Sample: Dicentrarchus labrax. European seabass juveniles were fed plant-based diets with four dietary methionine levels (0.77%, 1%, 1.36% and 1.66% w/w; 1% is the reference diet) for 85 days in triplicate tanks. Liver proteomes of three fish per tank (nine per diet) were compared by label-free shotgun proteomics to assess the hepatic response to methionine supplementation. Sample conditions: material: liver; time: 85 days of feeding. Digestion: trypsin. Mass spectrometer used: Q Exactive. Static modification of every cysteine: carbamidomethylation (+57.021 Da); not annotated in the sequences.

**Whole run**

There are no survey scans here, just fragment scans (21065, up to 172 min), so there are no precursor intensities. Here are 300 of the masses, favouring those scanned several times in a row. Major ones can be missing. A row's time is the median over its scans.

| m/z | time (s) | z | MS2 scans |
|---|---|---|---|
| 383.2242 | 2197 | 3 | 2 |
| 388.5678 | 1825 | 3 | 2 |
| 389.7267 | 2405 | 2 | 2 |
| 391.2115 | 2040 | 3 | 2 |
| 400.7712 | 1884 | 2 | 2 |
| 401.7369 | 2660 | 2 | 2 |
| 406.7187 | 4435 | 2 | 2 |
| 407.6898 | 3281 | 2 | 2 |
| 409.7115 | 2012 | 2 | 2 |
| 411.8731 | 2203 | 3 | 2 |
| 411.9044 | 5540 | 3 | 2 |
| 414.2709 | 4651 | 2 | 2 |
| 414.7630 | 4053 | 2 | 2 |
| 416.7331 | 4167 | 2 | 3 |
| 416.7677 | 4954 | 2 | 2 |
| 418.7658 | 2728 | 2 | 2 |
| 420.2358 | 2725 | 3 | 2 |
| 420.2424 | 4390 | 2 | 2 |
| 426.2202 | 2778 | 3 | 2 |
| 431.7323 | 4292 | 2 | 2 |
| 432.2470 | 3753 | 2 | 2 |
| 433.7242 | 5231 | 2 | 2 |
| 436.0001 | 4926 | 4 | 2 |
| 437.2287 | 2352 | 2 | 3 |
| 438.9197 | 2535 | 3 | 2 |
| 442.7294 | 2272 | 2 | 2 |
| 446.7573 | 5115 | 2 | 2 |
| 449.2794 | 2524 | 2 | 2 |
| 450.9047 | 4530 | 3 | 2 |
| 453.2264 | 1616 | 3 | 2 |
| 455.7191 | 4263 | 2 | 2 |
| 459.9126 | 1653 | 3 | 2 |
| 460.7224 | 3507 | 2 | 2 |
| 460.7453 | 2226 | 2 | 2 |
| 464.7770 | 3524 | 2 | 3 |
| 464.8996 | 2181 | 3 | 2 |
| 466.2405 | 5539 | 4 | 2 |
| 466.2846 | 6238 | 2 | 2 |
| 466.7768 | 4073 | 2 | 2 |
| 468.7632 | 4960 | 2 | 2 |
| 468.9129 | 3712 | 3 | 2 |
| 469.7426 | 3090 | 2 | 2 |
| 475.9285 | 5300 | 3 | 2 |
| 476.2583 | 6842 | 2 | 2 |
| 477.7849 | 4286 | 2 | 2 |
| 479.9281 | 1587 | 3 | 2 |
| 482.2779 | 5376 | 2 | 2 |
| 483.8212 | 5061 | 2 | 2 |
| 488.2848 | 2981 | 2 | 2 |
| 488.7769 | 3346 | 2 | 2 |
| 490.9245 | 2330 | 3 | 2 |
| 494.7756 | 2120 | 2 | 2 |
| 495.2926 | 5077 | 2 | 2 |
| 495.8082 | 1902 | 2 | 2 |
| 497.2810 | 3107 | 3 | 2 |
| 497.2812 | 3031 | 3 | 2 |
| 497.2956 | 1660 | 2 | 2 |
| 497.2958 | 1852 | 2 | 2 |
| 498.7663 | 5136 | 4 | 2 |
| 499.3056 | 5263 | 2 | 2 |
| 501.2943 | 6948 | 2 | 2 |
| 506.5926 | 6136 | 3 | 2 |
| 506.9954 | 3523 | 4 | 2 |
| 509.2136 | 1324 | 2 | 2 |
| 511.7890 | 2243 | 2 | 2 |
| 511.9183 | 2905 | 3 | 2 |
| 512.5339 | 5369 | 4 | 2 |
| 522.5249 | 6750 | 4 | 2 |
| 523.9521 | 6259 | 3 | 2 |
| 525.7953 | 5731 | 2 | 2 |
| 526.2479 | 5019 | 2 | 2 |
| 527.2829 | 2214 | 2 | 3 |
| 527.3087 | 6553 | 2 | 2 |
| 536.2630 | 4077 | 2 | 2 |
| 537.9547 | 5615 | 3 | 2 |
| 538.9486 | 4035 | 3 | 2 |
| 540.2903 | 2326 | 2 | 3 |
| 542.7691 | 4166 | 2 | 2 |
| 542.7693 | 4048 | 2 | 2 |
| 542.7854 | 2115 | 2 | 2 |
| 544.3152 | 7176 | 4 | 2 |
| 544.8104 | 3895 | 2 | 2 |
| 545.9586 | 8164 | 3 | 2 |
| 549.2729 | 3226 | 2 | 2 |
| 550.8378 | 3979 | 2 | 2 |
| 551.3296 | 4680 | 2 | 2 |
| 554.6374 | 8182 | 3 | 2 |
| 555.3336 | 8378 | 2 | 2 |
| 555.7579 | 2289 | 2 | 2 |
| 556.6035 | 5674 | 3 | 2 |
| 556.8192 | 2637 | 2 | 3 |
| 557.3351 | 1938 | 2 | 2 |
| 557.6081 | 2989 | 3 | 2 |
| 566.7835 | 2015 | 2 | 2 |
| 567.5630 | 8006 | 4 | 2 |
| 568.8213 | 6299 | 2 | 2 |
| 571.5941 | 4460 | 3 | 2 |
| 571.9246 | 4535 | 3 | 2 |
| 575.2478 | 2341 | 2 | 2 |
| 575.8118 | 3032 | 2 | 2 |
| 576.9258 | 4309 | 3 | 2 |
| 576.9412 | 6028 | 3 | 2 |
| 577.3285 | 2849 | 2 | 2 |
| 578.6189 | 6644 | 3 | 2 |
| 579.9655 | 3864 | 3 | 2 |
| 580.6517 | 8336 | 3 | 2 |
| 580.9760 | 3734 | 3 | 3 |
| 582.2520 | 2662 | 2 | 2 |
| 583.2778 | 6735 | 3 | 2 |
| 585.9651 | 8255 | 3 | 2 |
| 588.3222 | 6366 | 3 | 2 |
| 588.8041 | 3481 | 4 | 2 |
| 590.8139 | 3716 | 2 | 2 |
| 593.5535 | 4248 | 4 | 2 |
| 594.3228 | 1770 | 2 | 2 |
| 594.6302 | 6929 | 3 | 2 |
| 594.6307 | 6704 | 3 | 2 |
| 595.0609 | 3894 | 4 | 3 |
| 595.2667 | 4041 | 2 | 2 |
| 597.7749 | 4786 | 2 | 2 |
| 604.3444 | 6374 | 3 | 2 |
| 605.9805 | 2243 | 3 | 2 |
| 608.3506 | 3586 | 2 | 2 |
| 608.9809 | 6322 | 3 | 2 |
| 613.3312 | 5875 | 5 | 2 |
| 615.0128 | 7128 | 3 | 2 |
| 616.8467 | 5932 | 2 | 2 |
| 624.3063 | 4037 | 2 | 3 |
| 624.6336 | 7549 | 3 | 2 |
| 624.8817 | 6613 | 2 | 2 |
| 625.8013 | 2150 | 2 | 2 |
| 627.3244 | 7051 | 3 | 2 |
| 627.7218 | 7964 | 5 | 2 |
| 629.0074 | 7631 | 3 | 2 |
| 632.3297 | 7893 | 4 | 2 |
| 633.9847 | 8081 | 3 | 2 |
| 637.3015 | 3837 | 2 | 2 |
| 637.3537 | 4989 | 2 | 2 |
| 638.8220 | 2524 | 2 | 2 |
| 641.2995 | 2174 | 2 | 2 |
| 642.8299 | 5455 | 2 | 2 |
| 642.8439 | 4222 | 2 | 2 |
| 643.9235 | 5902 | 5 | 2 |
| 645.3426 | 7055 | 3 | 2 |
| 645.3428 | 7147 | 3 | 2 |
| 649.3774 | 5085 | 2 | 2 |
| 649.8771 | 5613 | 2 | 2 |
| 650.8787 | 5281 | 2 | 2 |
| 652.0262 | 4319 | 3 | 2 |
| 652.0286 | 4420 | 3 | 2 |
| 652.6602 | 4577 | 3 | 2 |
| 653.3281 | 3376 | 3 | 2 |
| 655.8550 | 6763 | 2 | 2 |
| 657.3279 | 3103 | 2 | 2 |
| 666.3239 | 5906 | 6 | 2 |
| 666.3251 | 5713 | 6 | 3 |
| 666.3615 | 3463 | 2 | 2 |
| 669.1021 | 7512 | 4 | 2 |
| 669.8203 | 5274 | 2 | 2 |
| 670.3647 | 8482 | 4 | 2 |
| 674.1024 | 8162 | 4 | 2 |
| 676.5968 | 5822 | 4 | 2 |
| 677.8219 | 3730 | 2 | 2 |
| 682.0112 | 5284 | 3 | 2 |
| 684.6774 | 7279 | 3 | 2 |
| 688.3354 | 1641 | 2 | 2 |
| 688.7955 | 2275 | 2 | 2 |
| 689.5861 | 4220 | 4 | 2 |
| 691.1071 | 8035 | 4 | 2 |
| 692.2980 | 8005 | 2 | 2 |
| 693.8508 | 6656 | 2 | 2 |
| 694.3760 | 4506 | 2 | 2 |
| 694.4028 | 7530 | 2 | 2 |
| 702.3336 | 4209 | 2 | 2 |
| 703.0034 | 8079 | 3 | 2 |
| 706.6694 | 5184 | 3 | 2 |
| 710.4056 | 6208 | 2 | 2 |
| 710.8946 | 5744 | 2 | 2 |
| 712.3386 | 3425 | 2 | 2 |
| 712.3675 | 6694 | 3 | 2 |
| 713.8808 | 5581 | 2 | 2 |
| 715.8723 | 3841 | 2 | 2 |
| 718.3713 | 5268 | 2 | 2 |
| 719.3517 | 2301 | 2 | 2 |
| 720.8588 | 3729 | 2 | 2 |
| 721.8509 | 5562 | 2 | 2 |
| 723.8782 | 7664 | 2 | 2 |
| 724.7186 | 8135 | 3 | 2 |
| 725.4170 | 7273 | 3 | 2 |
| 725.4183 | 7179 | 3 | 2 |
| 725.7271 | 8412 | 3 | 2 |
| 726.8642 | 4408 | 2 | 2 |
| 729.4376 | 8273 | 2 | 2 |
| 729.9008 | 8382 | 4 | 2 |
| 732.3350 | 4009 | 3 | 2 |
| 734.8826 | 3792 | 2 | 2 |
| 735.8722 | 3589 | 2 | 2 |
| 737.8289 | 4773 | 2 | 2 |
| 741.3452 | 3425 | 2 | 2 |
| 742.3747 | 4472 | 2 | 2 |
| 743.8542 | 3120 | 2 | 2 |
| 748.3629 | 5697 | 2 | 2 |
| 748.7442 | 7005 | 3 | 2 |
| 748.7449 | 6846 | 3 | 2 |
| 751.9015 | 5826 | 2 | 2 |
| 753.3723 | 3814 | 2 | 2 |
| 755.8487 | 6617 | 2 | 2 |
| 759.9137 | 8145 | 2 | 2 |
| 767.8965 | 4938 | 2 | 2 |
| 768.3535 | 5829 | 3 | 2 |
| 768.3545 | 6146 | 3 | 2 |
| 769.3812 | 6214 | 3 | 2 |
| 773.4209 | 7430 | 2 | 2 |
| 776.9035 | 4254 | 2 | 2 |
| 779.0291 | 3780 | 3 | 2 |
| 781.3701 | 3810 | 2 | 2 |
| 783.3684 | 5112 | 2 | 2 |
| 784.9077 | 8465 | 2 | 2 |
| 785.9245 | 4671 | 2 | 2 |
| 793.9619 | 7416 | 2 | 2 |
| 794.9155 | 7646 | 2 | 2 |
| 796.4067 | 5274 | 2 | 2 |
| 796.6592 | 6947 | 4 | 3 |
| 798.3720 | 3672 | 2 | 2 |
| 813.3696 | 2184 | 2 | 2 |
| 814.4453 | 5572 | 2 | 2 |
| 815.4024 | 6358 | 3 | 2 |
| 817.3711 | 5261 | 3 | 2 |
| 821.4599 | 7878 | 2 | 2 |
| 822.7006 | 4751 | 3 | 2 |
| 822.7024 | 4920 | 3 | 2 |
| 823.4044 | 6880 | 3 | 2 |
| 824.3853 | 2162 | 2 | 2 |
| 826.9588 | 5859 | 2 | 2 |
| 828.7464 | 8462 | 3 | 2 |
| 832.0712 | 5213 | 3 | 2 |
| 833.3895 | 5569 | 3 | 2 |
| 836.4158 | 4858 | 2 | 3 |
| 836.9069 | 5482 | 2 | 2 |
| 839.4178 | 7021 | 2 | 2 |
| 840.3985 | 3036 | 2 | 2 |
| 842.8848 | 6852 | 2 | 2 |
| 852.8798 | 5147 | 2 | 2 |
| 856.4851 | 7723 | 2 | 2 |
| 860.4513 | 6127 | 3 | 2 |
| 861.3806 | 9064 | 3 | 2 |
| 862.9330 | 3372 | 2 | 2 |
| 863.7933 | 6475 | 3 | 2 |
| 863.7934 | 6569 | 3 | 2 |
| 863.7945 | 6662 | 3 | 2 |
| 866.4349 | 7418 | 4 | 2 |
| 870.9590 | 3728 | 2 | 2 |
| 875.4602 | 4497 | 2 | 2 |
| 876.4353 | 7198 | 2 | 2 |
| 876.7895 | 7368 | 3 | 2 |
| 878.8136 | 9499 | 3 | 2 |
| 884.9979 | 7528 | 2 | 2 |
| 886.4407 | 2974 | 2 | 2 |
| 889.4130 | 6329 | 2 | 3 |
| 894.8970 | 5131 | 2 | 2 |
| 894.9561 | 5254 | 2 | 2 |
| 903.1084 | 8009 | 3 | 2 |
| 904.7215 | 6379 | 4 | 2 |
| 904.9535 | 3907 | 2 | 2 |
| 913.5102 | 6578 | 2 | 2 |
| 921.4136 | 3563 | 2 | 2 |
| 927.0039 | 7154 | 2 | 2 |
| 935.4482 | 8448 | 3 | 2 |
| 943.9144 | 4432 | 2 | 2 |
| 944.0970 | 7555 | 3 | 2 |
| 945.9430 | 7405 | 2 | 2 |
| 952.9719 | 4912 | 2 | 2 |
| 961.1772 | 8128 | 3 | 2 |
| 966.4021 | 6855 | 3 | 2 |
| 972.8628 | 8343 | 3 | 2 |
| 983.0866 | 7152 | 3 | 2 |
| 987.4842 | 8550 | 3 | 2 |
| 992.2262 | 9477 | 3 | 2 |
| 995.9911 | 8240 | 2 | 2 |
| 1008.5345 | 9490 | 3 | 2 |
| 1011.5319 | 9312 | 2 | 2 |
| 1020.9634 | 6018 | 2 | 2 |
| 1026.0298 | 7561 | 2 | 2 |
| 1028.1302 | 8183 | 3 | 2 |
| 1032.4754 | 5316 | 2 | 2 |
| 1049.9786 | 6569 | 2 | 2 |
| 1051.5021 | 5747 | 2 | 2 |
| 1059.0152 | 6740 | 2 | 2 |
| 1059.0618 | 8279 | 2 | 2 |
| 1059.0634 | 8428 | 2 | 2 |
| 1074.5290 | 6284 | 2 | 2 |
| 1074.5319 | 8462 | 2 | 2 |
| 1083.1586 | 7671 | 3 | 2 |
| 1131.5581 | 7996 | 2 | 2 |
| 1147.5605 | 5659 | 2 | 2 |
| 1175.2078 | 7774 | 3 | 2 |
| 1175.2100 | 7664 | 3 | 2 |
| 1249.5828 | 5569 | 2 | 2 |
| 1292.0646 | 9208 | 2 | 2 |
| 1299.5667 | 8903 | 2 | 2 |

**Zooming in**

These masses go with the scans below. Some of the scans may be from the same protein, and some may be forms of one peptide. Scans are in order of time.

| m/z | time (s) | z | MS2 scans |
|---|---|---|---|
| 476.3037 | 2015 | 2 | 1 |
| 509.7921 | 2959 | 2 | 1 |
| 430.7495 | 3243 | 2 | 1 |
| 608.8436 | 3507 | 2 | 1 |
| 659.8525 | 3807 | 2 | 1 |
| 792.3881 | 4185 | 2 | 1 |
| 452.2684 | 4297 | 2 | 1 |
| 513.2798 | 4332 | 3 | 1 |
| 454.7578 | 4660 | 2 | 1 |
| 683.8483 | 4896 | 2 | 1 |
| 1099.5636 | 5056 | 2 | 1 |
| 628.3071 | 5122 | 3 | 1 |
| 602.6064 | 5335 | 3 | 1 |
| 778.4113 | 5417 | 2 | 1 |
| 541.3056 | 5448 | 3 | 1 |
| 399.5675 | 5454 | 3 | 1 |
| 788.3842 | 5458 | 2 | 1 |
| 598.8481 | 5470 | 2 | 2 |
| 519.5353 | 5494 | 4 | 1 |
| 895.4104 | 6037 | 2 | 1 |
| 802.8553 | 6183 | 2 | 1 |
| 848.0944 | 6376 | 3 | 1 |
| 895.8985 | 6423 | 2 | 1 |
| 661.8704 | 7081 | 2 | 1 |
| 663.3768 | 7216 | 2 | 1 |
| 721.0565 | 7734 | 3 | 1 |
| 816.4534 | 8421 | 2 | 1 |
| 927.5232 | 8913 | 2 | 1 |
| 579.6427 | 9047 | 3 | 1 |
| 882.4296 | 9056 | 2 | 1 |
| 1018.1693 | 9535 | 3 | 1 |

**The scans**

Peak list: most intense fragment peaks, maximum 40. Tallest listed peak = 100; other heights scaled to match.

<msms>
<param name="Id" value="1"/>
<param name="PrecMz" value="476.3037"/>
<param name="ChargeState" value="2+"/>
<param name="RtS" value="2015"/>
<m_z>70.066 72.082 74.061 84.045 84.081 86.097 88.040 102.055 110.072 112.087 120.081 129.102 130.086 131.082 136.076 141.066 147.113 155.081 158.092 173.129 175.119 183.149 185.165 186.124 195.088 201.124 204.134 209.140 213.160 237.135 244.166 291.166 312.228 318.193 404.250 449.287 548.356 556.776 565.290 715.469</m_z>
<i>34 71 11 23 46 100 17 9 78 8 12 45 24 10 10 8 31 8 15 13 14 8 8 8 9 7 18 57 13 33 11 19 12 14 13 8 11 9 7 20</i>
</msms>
Leading candidate: HVVLVLSGK (very strong, 99%)
From: Cytosolic Fe-S cluster assembly factor nubp2 (NUBP2, E6ZGY1)
Peak labels: y1 (147.113), y2 (204.134), y3 (291.166), y4 (404.250), y7 (715.469), b2 (237.135), b4 (449.287), b5 (548.356), y1-H2O (129.102), y1-NH3 (130.086), y2-H2O (186.124), b3-H2O (318.193), a2 (209.140), LS-CO internal (173.129), VL-CO internal (185.165), LS internal (201.124), VL internal (213.160), VVL internal (312.228), Imm-V (72.082), Imm-K-NH3 (84.081), Imm-L/I (86.097), Imm-H (110.072)

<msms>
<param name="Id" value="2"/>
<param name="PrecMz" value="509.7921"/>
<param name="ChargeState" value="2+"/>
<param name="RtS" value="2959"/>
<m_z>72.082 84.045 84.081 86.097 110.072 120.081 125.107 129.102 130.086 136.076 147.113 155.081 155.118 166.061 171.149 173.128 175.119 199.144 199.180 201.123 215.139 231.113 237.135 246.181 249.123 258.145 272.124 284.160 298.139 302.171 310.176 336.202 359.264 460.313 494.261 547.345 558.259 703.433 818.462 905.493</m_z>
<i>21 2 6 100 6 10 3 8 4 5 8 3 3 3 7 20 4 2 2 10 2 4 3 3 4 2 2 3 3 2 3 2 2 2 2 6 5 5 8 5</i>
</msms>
Leading candidate: LSDGVSTLVK (very strong, 99%)
From: Myosin Ic, paralog b (LOC127361914, A0A8C4EQU7)
Peak labels: y1 (147.113), y2 (246.181), y3 (359.264), y4 (460.313), y5 (547.345), y7 (703.433), y8 (818.462), y9 (905.493), b2 (201.123), y1-H2O (129.102), y1-NH3 (130.086), b3-H2O (298.139), a2 (173.128), TL internal (215.139), DGV internal (272.124), STL-H2O internal (284.160), STL internal (302.171), Imm-V (72.082), Imm-K-NH3 (84.081), Imm-L/I (86.097)

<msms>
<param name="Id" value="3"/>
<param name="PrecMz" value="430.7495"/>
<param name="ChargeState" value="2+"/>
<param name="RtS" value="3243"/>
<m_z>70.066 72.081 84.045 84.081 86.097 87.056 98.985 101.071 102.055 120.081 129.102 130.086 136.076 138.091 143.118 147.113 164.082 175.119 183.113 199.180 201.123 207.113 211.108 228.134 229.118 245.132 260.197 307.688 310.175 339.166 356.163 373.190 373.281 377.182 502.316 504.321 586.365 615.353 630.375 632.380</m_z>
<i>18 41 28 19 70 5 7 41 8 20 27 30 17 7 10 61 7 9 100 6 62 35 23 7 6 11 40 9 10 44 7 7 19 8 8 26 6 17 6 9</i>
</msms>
Leading candidate: EVQMLLK (very strong, 99%)
From: Programmed cell death protein 4 (pdcd4a, A0A8C4ED26)
Peak labels: y1 (147.113), y2 (260.197), y3 (373.281), y4 (504.321), y5 (632.380), b2 (229.118), y1-H2O (129.102), y1-NH3 (130.086), y5-NH3 (615.353), b2-H2O (211.108), b3-H2O (339.166), a1 (102.055), a2 (201.123), VQ internal (228.134), ML internal (245.132), QML internal (373.190), Imm-V (72.081), Imm-E-H2O (84.045), Imm-K-NH3 (84.081), Imm-L/I (86.097), Imm-Q (101.071)

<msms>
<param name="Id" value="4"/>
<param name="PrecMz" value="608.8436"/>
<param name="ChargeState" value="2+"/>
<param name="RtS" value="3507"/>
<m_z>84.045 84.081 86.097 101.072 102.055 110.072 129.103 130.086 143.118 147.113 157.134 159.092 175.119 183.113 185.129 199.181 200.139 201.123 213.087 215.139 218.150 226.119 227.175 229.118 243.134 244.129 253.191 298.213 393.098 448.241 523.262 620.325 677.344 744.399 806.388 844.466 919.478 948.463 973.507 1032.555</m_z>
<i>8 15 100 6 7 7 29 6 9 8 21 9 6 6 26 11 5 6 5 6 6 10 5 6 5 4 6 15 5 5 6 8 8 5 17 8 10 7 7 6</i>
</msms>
Leading candidate: LALLETQTEAK (very strong, 99%)
From: GCN1 activator of EIF2AK4 (gcn1, A0A8C4H883)
Peak labels: y1 (147.113), y2 (218.150), y4 (448.241), y6 (677.344), y7 (806.388), y8 (919.478), y9 (1032.555), b2 (185.129), b3 (298.213), y1-H2O (129.103), y1-NH3 (130.086), y2-H2O (200.139), y2-NH3 (201.123), a2 (157.134), LL-CO internal (199.181), LE-CO internal (215.139), LL internal (227.175), LE internal (243.134), Imm-E-H2O (84.045), Imm-K-NH3 (84.081), Imm-L/I (86.097), Imm-Q (101.072), Imm-E (102.055)

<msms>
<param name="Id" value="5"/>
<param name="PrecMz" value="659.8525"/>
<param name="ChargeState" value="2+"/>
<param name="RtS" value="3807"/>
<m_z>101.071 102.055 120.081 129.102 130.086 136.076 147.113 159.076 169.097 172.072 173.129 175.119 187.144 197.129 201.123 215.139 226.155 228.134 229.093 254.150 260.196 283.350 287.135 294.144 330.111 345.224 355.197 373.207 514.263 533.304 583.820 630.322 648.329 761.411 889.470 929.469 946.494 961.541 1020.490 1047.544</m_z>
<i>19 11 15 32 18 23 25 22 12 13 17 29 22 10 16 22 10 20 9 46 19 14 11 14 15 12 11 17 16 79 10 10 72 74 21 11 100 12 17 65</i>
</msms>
Leading candidate: ASLTGLLSPQM[Oxidation]GK (moderate, 65%) or other (very weak, 35%)
From: Exportin-4 (A0A8C4EXS4), if the peptide is right
Peak labels: y1 (147.113), y8 (889.470), y9 (946.494), y10 (1047.544), b2 (159.076), b4 (373.207), y1-H2O (129.102), y1-NH3 (130.086), y9-NH3 (929.469), b3-H2O (254.150), b4-H2O (355.197), Imm-Q (101.071)

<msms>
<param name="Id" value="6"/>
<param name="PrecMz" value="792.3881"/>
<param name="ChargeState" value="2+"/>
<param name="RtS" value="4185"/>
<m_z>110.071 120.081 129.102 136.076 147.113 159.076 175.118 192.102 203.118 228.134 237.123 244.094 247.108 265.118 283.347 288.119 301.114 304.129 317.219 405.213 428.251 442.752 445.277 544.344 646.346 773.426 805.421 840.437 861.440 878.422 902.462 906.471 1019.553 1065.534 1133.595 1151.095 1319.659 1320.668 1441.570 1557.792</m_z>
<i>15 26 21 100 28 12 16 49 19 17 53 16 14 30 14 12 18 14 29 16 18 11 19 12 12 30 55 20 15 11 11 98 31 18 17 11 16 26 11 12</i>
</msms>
Leading candidate: YTGENLTCTVQGLK (very strong, 99%)
From: Fibronectin type III domain containing 3Ba (fndc3ba, A0A8C4HPU7)
Peak labels: y1 (147.113), y3 (317.219), y4 (445.277), y5 (544.344), y7 (805.421), y8 (906.471), y9 (1019.553), y10 (1133.595), y12 (1319.659), b2 (265.118), y1-H2O (129.102), y4-NH3 (428.251), b2-H2O (247.108), b3-H2O (304.129), a2 (237.123), TG internal (159.076), NL internal (228.134), EN internal (244.094), TGE internal (288.119), GEN internal (301.114), Imm-Y (136.076)

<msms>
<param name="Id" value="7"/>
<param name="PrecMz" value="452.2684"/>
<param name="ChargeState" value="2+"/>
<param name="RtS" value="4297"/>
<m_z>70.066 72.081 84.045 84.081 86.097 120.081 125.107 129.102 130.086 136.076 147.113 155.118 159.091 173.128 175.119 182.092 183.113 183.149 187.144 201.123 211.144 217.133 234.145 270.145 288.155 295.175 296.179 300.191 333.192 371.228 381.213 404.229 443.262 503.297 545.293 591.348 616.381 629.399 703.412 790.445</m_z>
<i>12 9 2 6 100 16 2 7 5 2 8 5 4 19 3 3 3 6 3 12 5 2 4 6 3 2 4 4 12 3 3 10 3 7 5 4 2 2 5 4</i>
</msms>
Leading candidate: LSSLVAWK (very strong, 99%)
From: Perilipin (plin2, A0A8C4I1R3)
Peak labels: y1 (147.113), y2 (333.192), y3 (404.229), y4 (503.297), y5 (616.381), y6 (703.412), y7 (790.445), b2 (201.123), b3 (288.155), y1-H2O (129.102), y1-NH3 (130.086), b2-H2O (183.113), b3-H2O (270.145), a2 (173.128), precursor-H2O 2+ (443.262), SLV internal (300.191), SLVA internal (371.228), Imm-V (72.081), Imm-K-NH3 (84.081), Imm-L/I (86.097), Imm-W (159.091)

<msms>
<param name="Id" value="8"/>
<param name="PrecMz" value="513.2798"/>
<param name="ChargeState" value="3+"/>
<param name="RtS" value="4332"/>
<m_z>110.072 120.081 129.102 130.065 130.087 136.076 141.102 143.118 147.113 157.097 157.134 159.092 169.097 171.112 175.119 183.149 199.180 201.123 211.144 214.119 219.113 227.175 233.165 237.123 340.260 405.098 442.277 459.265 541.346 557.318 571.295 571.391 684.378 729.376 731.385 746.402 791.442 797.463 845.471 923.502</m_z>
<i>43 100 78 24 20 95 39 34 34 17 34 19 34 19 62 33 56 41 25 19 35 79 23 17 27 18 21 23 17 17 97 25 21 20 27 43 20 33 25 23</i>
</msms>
Leading candidate: APLFTYVNEDKLK (strong, 90%)
From: Uridylate-specific endoribonuclease (LOC127364813, A0A8C4IVQ0)
Peak labels: y1 (147.113), y6 (746.402), y7 (845.471), b2 (169.097), y1-H2O (129.102), y1-NH3 (130.087), y6-NH3 (729.376), a2 (141.102), Imm-F (120.081), Imm-Y (136.076)

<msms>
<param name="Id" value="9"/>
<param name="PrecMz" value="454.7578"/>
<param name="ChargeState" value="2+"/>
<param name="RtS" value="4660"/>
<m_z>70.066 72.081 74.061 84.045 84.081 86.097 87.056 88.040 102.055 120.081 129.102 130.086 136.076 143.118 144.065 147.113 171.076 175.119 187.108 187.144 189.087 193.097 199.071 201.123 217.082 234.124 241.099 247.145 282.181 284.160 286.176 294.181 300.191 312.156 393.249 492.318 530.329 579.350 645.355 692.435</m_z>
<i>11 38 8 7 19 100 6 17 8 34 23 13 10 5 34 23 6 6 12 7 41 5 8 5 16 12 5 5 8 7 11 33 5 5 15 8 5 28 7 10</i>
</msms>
Leading candidate: DTISVVFK (very strong, 99%)
From: Hephaestin (cp, A0A8C4EHH6)
Peak labels: y1 (147.113), y2 (294.181), y3 (393.249), y4 (492.318), y5 (579.350), y6 (692.435), b2 (217.082), y1-H2O (129.102), y1-NH3 (130.086), b2-H2O (199.071), b3-H2O (312.156), a1 (88.040), a2 (189.087), SV internal (187.108), IS internal (201.123), VF internal (247.145), ISV-H2O internal (282.181), SVV internal (286.176), ISV internal (300.191), Imm-V (72.081), Imm-T (74.061), Imm-K-NH3 (84.081), Imm-L/I (86.097), Imm-F (120.081)

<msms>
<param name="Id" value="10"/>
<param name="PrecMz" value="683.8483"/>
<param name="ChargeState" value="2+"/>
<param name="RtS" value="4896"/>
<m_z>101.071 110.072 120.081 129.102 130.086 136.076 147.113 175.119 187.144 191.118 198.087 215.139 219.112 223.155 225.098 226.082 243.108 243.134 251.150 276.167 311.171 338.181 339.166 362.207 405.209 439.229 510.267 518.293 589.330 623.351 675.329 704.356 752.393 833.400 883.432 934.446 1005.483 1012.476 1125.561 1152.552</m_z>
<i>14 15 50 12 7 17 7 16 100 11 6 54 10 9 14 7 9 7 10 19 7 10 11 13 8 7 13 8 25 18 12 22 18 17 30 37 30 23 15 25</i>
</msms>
Leading candidate: TLFATEDALETR (very strong, 99%)
From: Myosin Ic, paralog b (LOC127361914, A0A8C4EQU7)
Peak labels: y1 (175.119), y2 (276.167), y3 (405.209), y4 (518.293), y5 (589.330), y6 (704.356), y7 (833.400), y8 (934.446), y9 (1005.483), y10 (1152.552), b2 (215.139), b3 (362.207), a2 (187.144), precursor-NH3 2+ (675.329), FA-CO internal (191.118), FA internal (219.112), LE internal (243.134), Imm-F (120.081)

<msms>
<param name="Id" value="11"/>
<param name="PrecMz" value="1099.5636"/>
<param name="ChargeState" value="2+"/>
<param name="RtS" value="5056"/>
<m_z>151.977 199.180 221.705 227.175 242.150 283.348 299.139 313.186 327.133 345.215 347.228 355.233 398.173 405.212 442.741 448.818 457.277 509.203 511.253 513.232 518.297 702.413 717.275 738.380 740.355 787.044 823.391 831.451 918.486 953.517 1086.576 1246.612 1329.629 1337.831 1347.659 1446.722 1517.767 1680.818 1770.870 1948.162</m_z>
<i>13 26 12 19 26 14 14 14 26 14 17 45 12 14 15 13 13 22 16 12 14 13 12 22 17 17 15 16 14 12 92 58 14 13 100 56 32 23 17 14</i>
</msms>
Leading candidate: ILQYYAVTCPASEQVQTVK (very strong, 99%)
From: Myosin Ic, paralog b (LOC127361914, A0A8C4EQU7)
Peak labels: y3 (347.228), y6 (702.413), y7 (831.451), y8 (918.486), y10 (1086.576), y11 (1246.612), y12 (1347.659), y13 (1446.722), y14 (1517.767), y15 (1680.818), b2 (227.175), b3 (355.233), b4 (518.297), y4-H2O (457.277), a2 (199.180), LQ internal (242.150), YY-CO internal (299.139), YY internal (327.133), YYA internal (398.173), LQY internal (405.212), PASEQ internal (513.232)

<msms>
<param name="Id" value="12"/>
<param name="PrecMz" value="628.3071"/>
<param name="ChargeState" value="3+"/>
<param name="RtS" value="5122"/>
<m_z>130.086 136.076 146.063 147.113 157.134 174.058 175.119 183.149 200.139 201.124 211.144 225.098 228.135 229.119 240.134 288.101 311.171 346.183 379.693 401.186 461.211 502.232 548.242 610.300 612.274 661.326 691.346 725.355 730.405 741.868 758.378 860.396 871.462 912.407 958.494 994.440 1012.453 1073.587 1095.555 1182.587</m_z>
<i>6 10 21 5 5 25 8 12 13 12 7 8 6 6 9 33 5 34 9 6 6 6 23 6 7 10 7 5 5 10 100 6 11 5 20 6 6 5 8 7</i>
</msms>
Leading candidate: [Acetyl]-MNLTAQSHSIPLSDGNR (very strong, 99%)
From: NADP-dependent oxidoreductase domain-containing protein (LOC127353522, A0A8C4NWF5)
Peak labels: y1 (175.119), y3 (346.183), y4 (461.211), y5 (548.242), y6 (661.326), y7 (758.378), y7 2+ (379.693), y8 (871.462), y9 (958.494), y10 (1095.555), y11 (1182.587), y13 2+ (691.346), y14 2+ (741.868), b1 (174.058), b2 (288.101), b3 (401.186), b4 (502.232), b9 (1012.453), b9-H2O (994.440), a1 (146.063), IP-CO internal (183.149), NL-CO internal (200.139), SI internal (201.124), IP internal (211.144), SH internal (225.098), NL internal (228.135)

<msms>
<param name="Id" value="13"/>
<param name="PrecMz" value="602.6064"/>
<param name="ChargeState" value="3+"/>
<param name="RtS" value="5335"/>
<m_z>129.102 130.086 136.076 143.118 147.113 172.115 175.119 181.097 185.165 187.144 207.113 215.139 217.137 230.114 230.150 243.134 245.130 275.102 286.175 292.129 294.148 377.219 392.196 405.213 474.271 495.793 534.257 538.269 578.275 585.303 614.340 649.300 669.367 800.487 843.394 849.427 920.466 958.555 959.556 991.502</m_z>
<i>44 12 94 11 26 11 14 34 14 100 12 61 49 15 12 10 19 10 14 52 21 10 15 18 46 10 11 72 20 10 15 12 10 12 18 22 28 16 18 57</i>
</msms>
Leading candidate: YQLESQENFEPFM[Oxidation]K (strong, 90%)
From: Fatty acid-binding protein, liver (LOC127376399, A0A8P4KIZ9)
Peak labels: y1 (147.113), y2 (294.148), y4 (538.269), b2 (292.129), b3 (405.213), b4 (534.257), y1-H2O (129.102), y1-NH3 (130.086), y2-CH4SO (230.150), y4-CH4SO (474.271), y5-H2O (649.300), b2-NH3 (275.102), a3 (377.219), Imm-Y (136.076)

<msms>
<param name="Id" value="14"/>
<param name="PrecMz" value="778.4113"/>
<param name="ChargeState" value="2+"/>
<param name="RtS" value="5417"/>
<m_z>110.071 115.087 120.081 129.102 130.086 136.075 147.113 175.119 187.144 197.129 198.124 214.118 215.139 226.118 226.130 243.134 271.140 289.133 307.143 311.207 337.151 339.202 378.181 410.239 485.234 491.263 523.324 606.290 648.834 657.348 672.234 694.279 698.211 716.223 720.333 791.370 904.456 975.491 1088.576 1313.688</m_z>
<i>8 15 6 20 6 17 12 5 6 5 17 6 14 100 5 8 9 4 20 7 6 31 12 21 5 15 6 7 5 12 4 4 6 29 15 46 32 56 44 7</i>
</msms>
Leading candidate: LEPQIAIANDLACK (very strong, 99%)
From: Perilipin (plin2, A0A8C4I1R3)
Peak labels: y1 (147.113), y2 (307.143), y3 (378.181), y4 (491.263), y5 (606.290), y6 (720.333), y7 (791.370), y8 (904.456), y9 (975.491), y10 (1088.576), y12 (1313.688), y12 2+ (657.348), b2 (243.134), y1-H2O (129.102), y1-NH3 (130.086), y2-H2O (289.133), y12-NH3 2+ (648.834), a2 (215.139), PQ-CO internal (198.124), PQ internal (226.118), PQI internal (339.202), PQIA internal (410.239), PQIAI internal (523.324)

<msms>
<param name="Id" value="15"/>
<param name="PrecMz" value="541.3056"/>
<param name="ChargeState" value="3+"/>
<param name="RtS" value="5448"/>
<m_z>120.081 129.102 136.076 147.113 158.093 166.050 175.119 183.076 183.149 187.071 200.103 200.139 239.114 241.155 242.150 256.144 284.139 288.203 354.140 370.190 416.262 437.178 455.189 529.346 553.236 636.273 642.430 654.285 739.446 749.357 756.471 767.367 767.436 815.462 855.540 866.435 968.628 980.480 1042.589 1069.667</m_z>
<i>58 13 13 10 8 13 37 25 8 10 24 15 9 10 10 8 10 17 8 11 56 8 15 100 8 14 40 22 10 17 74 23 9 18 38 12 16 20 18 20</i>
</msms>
Leading candidate: AQSEHTIVNLLQLR (very strong, 99%)
From: GCN1 activator of EIF2AK4 (gcn1, A0A8C4H883)
Peak labels: y1 (175.119), y2 (288.203), y3 (416.262), y4 (529.346), y5 (642.430), y6 (756.471), y7 (855.540), y8 (968.628), y9 (1069.667), b2 (200.103), b5 (553.236), b6 (654.285), b7 (767.367), b8 (866.435), b9 (980.480), y1-NH3 (158.093), y6-NH3 (739.446), b2-NH3 (183.076), b6-H2O (636.273), b7-H2O (749.357), HT internal (239.114), LQ internal (242.150), SEH internal (354.140), SEHT internal (455.189)

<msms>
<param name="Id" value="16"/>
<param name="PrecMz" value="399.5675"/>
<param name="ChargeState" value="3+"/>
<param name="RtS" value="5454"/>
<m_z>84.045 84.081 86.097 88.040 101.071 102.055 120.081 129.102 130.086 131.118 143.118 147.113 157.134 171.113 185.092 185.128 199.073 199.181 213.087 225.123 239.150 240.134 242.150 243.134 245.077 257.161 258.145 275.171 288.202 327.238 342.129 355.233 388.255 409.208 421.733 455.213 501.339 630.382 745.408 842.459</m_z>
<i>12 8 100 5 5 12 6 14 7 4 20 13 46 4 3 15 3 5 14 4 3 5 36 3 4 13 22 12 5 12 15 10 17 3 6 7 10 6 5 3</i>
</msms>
Leading candidate: AIGLPDELIQK (very strong, 99%)
From: Fatty acid-binding protein, liver (LOC127376399, A0A8P4KIZ9)
Peak labels: y1 (147.113), y2 (275.171), y3 (388.255), y4 (501.339), y5 (630.382), y6 (745.408), y7 (842.459), y7 2+ (421.733), b2 (185.128), b3 (242.150), b4 (355.233), y1-H2O (129.102), y1-NH3 (130.086), y2-H2O (257.161), y2-NH3 (258.145), a2 (157.134), a4 (327.238), IG-CO internal (143.118), IG internal (171.113), PD-CO internal (185.092), PD internal (213.087), EL-H2O internal (225.123), EL internal (243.134), DE internal (245.077), PDE internal (342.129), LPDE internal (455.213), Imm-E-H2O (84.045), Imm-K-NH3 (84.081), Imm-L/I (86.097), Imm-D (88.040), Imm-Q (101.071), Imm-E (102.055)

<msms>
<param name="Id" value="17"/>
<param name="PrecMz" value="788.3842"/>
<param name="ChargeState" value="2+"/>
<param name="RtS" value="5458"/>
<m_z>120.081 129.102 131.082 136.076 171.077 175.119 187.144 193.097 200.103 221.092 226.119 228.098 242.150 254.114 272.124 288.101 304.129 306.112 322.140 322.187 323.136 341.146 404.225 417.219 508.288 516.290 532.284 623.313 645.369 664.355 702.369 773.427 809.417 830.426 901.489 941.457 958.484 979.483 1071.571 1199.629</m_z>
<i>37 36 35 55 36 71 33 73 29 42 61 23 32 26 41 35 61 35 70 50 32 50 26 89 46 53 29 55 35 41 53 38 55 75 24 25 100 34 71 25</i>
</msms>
Leading candidate: SSMAQLQQWVNQR (strong, 90%)
From: Pleckstrin homology domain containing, family A member 6 (A0A8P4GAD5)
Peak labels: y1 (175.119), y3 (417.219), y4 (516.290), y5 (702.369), y6 (830.426), y7 (958.484), y8 (1071.571), y9 (1199.629), b3 (306.112), y7-NH3 (941.457), b3-H2O (288.101)

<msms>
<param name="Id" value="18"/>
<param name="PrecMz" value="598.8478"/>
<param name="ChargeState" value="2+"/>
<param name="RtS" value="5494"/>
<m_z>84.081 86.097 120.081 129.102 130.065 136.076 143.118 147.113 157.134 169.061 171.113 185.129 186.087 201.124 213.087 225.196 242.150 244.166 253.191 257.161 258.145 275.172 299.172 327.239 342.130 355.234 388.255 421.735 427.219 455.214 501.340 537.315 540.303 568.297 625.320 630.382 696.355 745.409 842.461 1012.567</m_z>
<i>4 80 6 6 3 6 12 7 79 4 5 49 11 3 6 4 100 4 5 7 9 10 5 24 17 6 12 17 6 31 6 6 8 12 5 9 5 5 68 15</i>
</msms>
The same neutral mass as scan 16, in a different charge state. Recurring here: that scan's y1, y2, y3, y4, y5, y6, y7 and y7 2+.
Leading candidate: AIGLPDELIQK (very strong, 99%)
From: Fatty acid-binding protein, liver (LOC127376399, A0A8P4KIZ9)
Peak labels: y1 (147.113), y2 (275.172), y3 (388.255), y4 (501.340), y5 (630.382), y6 (745.409), y7 (842.461), y7 2+ (421.735), y9 (1012.567), b2 (185.129), b3 (242.150), b4 (355.234), b7 (696.355), y1-H2O (129.102), y2-H2O (257.161), y2-NH3 (258.145), a2 (157.134), a4 (327.239), IG-CO internal (143.118), IG internal (171.113), PD internal (213.087), PDE internal (342.130), LPDE internal (455.214), PDELI internal (568.297), Imm-K-NH3 (84.081), Imm-L/I (86.097)

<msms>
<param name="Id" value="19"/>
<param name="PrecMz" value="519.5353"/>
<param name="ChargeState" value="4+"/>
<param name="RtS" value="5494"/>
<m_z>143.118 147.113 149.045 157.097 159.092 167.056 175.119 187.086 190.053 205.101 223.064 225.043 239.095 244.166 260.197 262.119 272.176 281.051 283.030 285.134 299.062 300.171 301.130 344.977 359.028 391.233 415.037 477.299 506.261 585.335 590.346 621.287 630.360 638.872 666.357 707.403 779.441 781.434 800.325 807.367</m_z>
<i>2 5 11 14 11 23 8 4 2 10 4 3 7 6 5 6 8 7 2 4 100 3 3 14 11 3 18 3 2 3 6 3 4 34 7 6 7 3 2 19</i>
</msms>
Leading candidate: LWNTFHPPELVRPALER (strong, 90%)
From: NADP-dependent oxidoreductase domain-containing protein (LOC127353522, A0A8C4NWF5)
Peak labels: y1 (175.119), y5 (585.335), y8 2+ (477.299), y10 2+ (590.346), y11 2+ (638.872), y12 2+ (707.403), b2 (300.171), y11-NH3 2+ (630.360), a2 (272.176), Imm-W (159.092)

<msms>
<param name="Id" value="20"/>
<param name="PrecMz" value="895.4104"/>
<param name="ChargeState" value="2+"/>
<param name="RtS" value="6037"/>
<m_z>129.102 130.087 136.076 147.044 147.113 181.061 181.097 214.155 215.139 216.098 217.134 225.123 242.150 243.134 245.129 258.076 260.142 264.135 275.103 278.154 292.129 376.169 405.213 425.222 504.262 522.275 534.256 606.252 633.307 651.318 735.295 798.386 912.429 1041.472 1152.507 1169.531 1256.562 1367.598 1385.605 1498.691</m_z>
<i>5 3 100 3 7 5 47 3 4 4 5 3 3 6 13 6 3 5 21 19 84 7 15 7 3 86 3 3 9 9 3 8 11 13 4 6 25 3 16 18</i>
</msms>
Relative to scan 13, the neutral mass is about 15.99 Da lighter. The peaks in common include that scan's b2, b3, b4 and y1. Moved by the same mass: scan 13's y2 to 278.154, y4 to 522.275.
Leading candidate: YQLESQENFEPFMK (very strong, 99%)
From: Fatty acid-binding protein, liver (LOC127376399, A0A8P4KIZ9)
Peak labels: y1 (147.113), y2 (278.154), y3 (425.222), y4 (522.275), y5 (651.318), y6 (798.386), y7 (912.429), y8 (1041.472), y9 (1169.531), y10 (1256.562), y11 (1385.605), y12 (1498.691), b2 (292.129), b3 (405.213), b4 (534.256), y1-H2O (129.102), y1-NH3 (130.087), y2-H2O (260.142), y4-H2O (504.262), y5-H2O (633.307), y9-NH3 (1152.507), y11-H2O (1367.598), b2-NH3 (275.103), a2 (264.135), QL-CO internal (214.155), LE-CO internal (215.139), SQ internal (216.098), PF-CO internal (217.134), LE-H2O internal (225.123), QL internal (242.150), LE internal (243.134), PF internal (245.129), PFM internal (376.169), Imm-Y (136.076)

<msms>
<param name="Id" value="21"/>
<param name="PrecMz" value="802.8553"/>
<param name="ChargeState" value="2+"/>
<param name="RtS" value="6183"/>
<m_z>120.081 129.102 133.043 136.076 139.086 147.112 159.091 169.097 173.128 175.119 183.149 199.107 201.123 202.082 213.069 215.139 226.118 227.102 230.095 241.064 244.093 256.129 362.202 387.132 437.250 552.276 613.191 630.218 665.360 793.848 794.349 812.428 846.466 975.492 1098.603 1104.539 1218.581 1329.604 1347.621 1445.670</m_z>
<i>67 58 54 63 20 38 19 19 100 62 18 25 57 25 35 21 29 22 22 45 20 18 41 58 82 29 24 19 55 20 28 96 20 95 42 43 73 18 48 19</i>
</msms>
Leading candidate: CPENEYFLDYVR (very strong, 99%)
From: Myosin Ic, paralog b (LOC127361914, A0A8C4EQU7)
Peak labels: y1 (175.119), y3 (437.250), y4 (552.276), y5 (665.360), y6 (812.428), y7 (975.492), y8 (1104.539), y9 (1218.581), y10 (1347.621), b3 (387.132), b5 (630.218), y10-H2O (1329.604), b5-NH3 (613.191), a1 (133.043), a2 (230.095), precursor-H2O 2+ (793.848), precursor-NH3 2+ (794.349), PE-CO internal (199.107), PE internal (227.102), EN internal (244.093), Imm-F (120.081), Imm-Y (136.076)

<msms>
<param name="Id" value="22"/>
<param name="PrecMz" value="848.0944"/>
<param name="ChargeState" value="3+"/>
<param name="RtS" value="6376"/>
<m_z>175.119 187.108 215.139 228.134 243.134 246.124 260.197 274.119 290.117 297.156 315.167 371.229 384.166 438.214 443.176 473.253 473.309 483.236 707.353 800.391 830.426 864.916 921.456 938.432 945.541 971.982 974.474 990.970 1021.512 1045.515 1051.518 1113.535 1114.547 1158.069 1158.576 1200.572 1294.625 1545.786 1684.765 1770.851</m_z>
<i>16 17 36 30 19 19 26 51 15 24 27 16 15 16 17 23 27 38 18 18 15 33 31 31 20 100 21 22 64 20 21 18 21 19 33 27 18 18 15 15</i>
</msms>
Leading candidate: AGVSWVTLEWGRPEGSPSEEQLK (very strong, 99%)
From: Fibronectin type III domain containing 3Ba (fndc3ba, A0A8C4HPU7)
Peak labels: y2 (260.197), y7 (830.426), y9 (974.474), y11 (1200.572), y13 2+ (707.353), y14 2+ (800.391), y15 2+ (864.916), y16 2+ (921.456), y17 2+ (971.982), y18 2+ (1021.512), y19 2+ (1114.547), y20 2+ (1158.069), b3 (228.134), b4 (315.167), y3-NH3 (371.229), b4-H2O (297.156), b5-H2O (483.236), VS internal (187.108), TL internal (215.139), LE internal (243.134), SW-CO internal (246.124), SW internal (274.119), PSEE internal (443.176), y20 2+ iso1 (1158.576)

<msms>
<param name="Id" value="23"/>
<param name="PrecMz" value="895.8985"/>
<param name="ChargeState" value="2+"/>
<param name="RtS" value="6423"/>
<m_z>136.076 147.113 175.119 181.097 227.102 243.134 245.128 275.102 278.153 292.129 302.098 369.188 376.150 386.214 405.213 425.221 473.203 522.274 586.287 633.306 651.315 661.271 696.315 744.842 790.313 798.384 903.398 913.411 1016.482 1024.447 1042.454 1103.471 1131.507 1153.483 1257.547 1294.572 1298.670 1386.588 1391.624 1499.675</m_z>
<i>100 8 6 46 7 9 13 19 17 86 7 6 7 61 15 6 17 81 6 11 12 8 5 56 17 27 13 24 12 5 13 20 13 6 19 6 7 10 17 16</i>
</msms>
Against scan 20, the neutral mass is about 0.98 Da heavier. Shared peaks include scan 20's b2, b3, y1, y2, y3, y4, y5 and y6. Shifted by that mass: that scan's y7 to 913.411, y8 to 1042.454, y10 to 1257.547, y11 to 1386.588, y12 to 1499.675.
Leading candidate: YQLESQEN[Deamidated]FEPFMK (very strong, 99%)
From: Fatty acid-binding protein, liver (LOC127376399, A0A8P4KIZ9)
Peak labels: y1 (147.113), y2 (278.153), y3 (425.221), y4 (522.274), y5 (651.315), y6 (798.384), y7 (913.411), y8 (1042.454), y10 (1257.547), y11 (1386.588), y12 (1499.675), b2 (292.129), b3 (405.213), y5-H2O (633.306), y8-H2O (1024.447), y9-NH3 (1153.483), b2-NH3 (275.102), EP internal (227.102), LE internal (243.134), PF internal (245.128), Imm-Y (136.076)

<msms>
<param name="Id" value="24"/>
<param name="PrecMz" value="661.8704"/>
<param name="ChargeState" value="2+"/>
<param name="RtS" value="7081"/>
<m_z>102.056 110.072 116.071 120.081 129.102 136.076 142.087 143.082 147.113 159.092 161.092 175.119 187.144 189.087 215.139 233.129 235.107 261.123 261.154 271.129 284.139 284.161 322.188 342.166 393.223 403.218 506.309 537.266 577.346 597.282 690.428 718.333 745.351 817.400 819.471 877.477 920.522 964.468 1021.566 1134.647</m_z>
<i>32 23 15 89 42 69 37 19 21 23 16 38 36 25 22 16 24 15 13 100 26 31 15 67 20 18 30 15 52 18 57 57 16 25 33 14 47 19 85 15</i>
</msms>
Leading candidate: STITTELALAFR (very strong, 99%)
From: Cytosolic Fe-S cluster assembly factor nubp2 (NUBP2, E6ZGY1)
Peak labels: y1 (175.119), y2 (322.188), y3 (393.223), y4 (506.309), y5 (577.346), y6 (690.428), y7 (819.471), y8 (920.522), y9 (1021.566), y10 (1134.647), b2 (189.087), b4 (403.218), b3-H2O (284.161), a2 (161.092), TI-CO internal (187.144), TI internal (215.139), Imm-E (102.056), Imm-F (120.081)

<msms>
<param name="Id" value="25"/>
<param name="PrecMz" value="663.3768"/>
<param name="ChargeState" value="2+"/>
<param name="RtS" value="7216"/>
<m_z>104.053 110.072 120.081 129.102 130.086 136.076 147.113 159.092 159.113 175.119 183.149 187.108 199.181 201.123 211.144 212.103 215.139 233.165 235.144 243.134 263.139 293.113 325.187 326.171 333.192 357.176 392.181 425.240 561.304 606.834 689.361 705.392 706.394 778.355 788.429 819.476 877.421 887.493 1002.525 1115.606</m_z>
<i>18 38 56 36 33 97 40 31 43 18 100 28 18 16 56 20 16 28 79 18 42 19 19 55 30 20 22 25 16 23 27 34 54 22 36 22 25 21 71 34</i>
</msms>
Leading candidate: IPLDVVQEVWK (very strong, 99%)
From: Large ribosomal subunit protein mL38 (A0A8C4DXI2)
Peak labels: y1 (147.113), y2 (333.192), y4 (561.304), y5 (689.361), y6 (788.429), y7 (887.493), y8 (1002.525), y9 (1115.606), y10 2+ (606.834), b2 (211.144), y1-H2O (129.102), y1-NH3 (130.086), a2 (183.149), PLD internal (326.171), VQE internal (357.176), PLDV internal (425.240), Imm-W (159.092)

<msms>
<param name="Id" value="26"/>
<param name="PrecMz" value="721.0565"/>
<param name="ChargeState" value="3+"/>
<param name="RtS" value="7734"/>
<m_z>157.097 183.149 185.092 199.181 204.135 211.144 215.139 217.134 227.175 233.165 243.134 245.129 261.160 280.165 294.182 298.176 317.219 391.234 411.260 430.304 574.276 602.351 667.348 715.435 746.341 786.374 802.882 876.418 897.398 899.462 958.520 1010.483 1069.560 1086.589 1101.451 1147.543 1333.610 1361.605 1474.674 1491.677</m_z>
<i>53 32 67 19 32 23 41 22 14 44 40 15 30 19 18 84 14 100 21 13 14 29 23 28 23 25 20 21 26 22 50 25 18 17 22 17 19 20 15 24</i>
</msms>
Leading candidate: AREDLNSLLNQTQSLAFLK (weak, 60%) or other (weak, 40%)
From: a variant or close relative of RING-type E3 ubiquitin transferase (trim25, A0A8C4F4N8), if the peptide is right
Peak labels: y3 2+ (204.135), b7 (786.374), b8 (899.462), y17-H2O 2+ (958.520)
Likely co-fragmented peptide: SPIIFIGTGEHIDDFEPFK/3 at m/z 721.36, with b2 (185.092), y2 (294.182), b3 (298.176), y3 (391.234), b4 (411.260), y5 (667.348), y7 (897.398), y8 (1010.483), y9 (1147.543), y11 (1333.610), y13 (1491.677)

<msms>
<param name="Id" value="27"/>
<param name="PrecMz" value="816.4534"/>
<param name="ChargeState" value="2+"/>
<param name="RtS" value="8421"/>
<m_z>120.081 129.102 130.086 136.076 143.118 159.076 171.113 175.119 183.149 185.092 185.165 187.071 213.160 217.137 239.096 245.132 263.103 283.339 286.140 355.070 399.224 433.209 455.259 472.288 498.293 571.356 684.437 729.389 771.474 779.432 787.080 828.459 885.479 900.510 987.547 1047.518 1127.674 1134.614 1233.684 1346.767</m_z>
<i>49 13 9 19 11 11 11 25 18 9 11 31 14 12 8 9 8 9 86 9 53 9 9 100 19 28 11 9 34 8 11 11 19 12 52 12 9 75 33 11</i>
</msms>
Leading candidate: DAVLVFSESLVPTVR (very strong, 99%)
From: GCN1 activator of EIF2AK4 (gcn1, A0A8C4H883)
Peak labels: y1 (175.119), y4 (472.288), y5 (571.356), y6 (684.437), y7 (771.474), y8 (900.510), y9 (987.547), y10 (1134.614), y11 (1233.684), y12 (1346.767), b2 (187.071), b3 (286.140), b4 (399.224), b5 (498.293), y4-NH3 (455.259), a2 (159.076), AV-CO internal (143.118), AV internal (171.113), VL-CO internal (185.165), VL internal (213.160), Imm-F (120.081)

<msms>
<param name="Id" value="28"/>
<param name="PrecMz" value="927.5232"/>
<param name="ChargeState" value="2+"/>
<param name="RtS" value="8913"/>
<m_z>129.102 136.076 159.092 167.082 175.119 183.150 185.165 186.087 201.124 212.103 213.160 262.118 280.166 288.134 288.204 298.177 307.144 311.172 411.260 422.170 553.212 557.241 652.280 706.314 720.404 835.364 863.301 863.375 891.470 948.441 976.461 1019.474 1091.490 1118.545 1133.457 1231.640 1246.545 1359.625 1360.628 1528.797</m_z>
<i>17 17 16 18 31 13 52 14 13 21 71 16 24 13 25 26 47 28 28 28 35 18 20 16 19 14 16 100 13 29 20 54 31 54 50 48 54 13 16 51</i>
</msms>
Leading candidate: LVLPSLLVALEEESWR (very strong, 99%)
From: GCN1 activator of EIF2AK4 (gcn1, A0A8C4H883)
Peak labels: y1 (175.119), y5 (706.314), y6 (835.364), y7 (948.441), y8 (1019.474), y9 (1118.545), y10 (1231.640), y13 (1528.797), b2 (213.160), a2 (185.165), LPS-H2O internal (280.166), LPS internal (298.177), LPSL internal (411.260), Imm-W (159.092)

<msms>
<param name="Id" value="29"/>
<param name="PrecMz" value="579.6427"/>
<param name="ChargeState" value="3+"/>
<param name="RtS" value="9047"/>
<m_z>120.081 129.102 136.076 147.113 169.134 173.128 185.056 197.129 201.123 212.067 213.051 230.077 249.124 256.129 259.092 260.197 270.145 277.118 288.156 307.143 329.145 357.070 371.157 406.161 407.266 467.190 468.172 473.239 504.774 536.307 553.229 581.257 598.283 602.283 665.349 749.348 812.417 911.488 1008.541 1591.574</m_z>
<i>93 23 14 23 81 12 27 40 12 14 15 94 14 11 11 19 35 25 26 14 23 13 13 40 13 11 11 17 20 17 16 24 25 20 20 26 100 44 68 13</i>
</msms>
Leading candidate: DNVSSLLPVFEEFLK (very strong, 99%)
From: GCN1 activator of EIF2AK4 (gcn1, A0A8C4H883)
Peak labels: y1 (147.113), y2 (260.197), y3 (407.266), y4 (536.307), y5 (665.349), y6 (812.417), y7 (911.488), y8 (1008.541), y8 2+ (504.774), b2 (230.077), b3 (329.145), y1-H2O (129.102), b2-H2O (212.067), b2-NH3 (213.051), b6-H2O (598.283), PV-CO internal (169.134), SL-CO internal (173.128), PV internal (197.129), SL internal (201.123), FE-CO internal (249.124), EE internal (259.092), SSL-H2O internal (270.145), FE internal (277.118), SSL internal (288.156), FEE internal (406.161), PVFE internal (473.239), FEEF internal (553.229), PVFEE internal (602.283), PVFEEF internal (749.348), Imm-F (120.081)

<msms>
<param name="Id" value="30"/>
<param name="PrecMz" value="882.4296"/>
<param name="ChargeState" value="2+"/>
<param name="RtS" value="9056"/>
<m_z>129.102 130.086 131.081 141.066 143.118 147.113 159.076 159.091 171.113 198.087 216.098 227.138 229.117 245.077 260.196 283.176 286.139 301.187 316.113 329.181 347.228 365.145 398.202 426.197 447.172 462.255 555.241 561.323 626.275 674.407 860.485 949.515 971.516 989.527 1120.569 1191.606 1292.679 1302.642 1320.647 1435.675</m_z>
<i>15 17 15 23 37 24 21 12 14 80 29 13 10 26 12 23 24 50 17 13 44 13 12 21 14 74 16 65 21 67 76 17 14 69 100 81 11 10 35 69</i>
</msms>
Leading candidate: GTGLDEAMEWLVDSLK (very strong, 99%)
From: ADP-ribosylation factor-like protein 1 (A0A8P4GPJ9)
Peak labels: y1 (147.113), y2 (260.196), y3 (347.228), y4 (462.255), y5 (561.323), y6 (674.407), y7 (860.485), y8 (989.527), y9 (1120.569), y10 (1191.606), y11 (1320.647), y12 (1435.675), b2 (159.076), b3 (216.098), b4 (329.181), y1-H2O (129.102), y1-NH3 (130.086), y8-H2O (971.516), y11-H2O (1302.642), b2-H2O (141.066), b3-H2O (198.087), b5-H2O (426.197), b6-H2O (555.241), b7-H2O (626.275), a2 (131.081), a4 (301.187), GL-CO internal (143.118), GL internal (171.113), LD internal (229.117), DE internal (245.077), GLD internal (286.139), DEA internal (316.113), MEW internal (447.172), Imm-W (159.091)

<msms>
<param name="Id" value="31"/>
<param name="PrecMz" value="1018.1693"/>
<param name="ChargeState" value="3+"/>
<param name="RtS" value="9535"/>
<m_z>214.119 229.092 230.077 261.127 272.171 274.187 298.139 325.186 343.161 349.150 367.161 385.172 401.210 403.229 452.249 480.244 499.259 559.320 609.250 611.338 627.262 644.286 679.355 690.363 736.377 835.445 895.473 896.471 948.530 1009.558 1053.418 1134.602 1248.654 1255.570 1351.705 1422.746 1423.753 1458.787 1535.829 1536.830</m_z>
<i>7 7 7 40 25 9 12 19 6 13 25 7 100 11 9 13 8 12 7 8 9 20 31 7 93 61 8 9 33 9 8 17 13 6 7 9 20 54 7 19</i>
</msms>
Leading candidate: DSLDNVMDYLVNNTPLNWLVGPFYPR (strong, 90%)
From: Perilipin (plin2, A0A8C4I1R3)
Peak labels: y2 (272.171), y5 (679.355), y6 (736.377), y7 (835.445), y8 (948.530), y9 (1134.602), y10 (1248.654), y12 (1458.787), b6 (644.286), b9 (1053.418), b3-H2O (298.139), b6-NH3 (627.262), NV internal (214.119), NN internal (229.092), DN internal (230.077), PLN internal (325.186), LDN internal (343.161)

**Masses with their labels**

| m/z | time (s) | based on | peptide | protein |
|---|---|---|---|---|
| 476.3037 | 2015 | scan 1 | HVVLVLSGK | NUBP2 |
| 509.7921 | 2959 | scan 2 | LSDGVSTLVK | Myosin Ic, paralog b (A0A8C4EQU7) |
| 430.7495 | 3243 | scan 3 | EVQMLLK | pdcd4a |
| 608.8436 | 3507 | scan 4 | LALLETQTEAK | gcn1 |
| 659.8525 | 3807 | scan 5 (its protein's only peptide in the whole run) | ASLTGLLSPQM[Oxidation]GK (uncertain) | Exportin-4 (A0A8C4EXS4), if the peptide is right (rests on one peptide) |
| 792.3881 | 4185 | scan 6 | YTGENLTCTVQGLK | fndc3ba |
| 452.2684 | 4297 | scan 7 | LSSLVAWK | plin2 |
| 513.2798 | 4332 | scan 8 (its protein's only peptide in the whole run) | APLFTYVNEDKLK | Uridylate-specific endoribonuclease (A0A8C4IVQ0) (rests on one peptide) |
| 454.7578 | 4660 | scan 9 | DTISVVFK | Hephaestin (A0A8C4EHH6) |
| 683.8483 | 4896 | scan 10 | TLFATEDALETR | Myosin Ic, paralog b (A0A8C4EQU7) |
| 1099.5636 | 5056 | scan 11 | ILQYYAVTCPASEQVQTVK | Myosin Ic, paralog b (A0A8C4EQU7) |
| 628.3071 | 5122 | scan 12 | [Acetyl]-MNLTAQSHSIPLSDGNR | NADP-dependent oxidoreductase domain-containing protein (A0A8C4NWF5) |
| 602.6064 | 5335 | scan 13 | YQLESQENFEPFM[Oxidation]K | Fatty acid-binding protein, liver (A0A8P4KIZ9) |
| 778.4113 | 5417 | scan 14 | LEPQIAIANDLACK | plin2 |
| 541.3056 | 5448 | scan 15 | AQSEHTIVNLLQLR | gcn1 |
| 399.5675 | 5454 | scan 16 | AIGLPDELIQK | Fatty acid-binding protein, liver (A0A8P4KIZ9) |
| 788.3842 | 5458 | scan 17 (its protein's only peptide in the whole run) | SSMAQLQQWVNQR | Pleckstrin homology domain containing, family A member 6 (A0A8P4GAD5) (rests on one peptide) |
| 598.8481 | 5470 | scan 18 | AIGLPDELIQK | Fatty acid-binding protein, liver (A0A8P4KIZ9) |
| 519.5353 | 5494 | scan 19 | LWNTFHPPELVRPALER | NADP-dependent oxidoreductase domain-containing protein (A0A8C4NWF5) |
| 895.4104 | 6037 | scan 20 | YQLESQENFEPFMK | Fatty acid-binding protein, liver (A0A8P4KIZ9) |
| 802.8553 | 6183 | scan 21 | CPENEYFLDYVR | Myosin Ic, paralog b (A0A8C4EQU7) |
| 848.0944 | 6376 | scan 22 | AGVSWVTLEWGRPEGSPSEEQLK | fndc3ba |
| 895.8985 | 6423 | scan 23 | YQLESQEN[Deamidated]FEPFMK | Fatty acid-binding protein, liver (A0A8P4KIZ9) |
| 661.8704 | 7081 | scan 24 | STITTELALAFR | NUBP2 |
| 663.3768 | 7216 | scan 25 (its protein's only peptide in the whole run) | IPLDVVQEVWK | Large ribosomal subunit protein mL38 (A0A8C4DXI2) (rests on one peptide) |
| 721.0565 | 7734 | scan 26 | AREDLNSLLNQTQSLAFLK (uncertain) | a variant or close relative of trim25, if the peptide is right |
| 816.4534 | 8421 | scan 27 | DAVLVFSESLVPTVR | gcn1 |
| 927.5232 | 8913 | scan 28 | LVLPSLLVALEEESWR | gcn1 |
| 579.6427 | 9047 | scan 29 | DNVSSLLPVFEEFLK | gcn1 |
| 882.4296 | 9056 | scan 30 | GTGLDEAMEWLVDSLK | ADP-ribosylation factor-like protein 1 (A0A8P4GPJ9) |
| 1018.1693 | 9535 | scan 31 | DSLDNVMDYLVNNTPLNWLVGPFYPR | plin2 |

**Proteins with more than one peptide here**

- Scans 1 and 24: 2 peptides of Cytosolic Fe-S cluster assembly factor nubp2 (NUBP2, E6ZGY1). These scans cover residues 60-68 and 74-85 of its 314 residues.
- Scans 2, 10, 11 and 21: 4 peptides of Myosin Ic, paralog b (LOC127361914, A0A8C4EQU7). These scans cover residues 160-178, 693-702, 725-736 and 805-816 of its 1066 residues.
- Scans 4, 15, 27, 28 and 29: 5 peptides of GCN1 activator of EIF2AK4 (gcn1, A0A8C4H883). These scans cover residues 499-509, 1288-1302, 1495-1510, 1995-2009 and 2610-2623 of its 2671 residues.
- Scans 6 and 22: 2 peptides of Fibronectin type III domain containing 3Ba (fndc3ba, A0A8C4HPU7). These scans cover residues 490-512 and 530-543 of its 1211 residues.
- Scans 7, 14 and 31: 3 peptides of Perilipin (plin2, A0A8C4I1R3). These scans cover residues 72-85, 277-284 and 376-401 of its 449 residues.
- Scans 12 and 19: 2 peptides of NADP-dependent oxidoreductase domain-containing protein (LOC127353522, A0A8C4NWF5). These scans cover residues 1-17 and 88-104 of its 341 residues.
- Scans 13, 16, 18, 20 and 23: 2 peptides of Fatty acid-binding protein, liver (LOC127376399, A0A8P4KIZ9). These scans cover residues 7-31 of its 127 residues.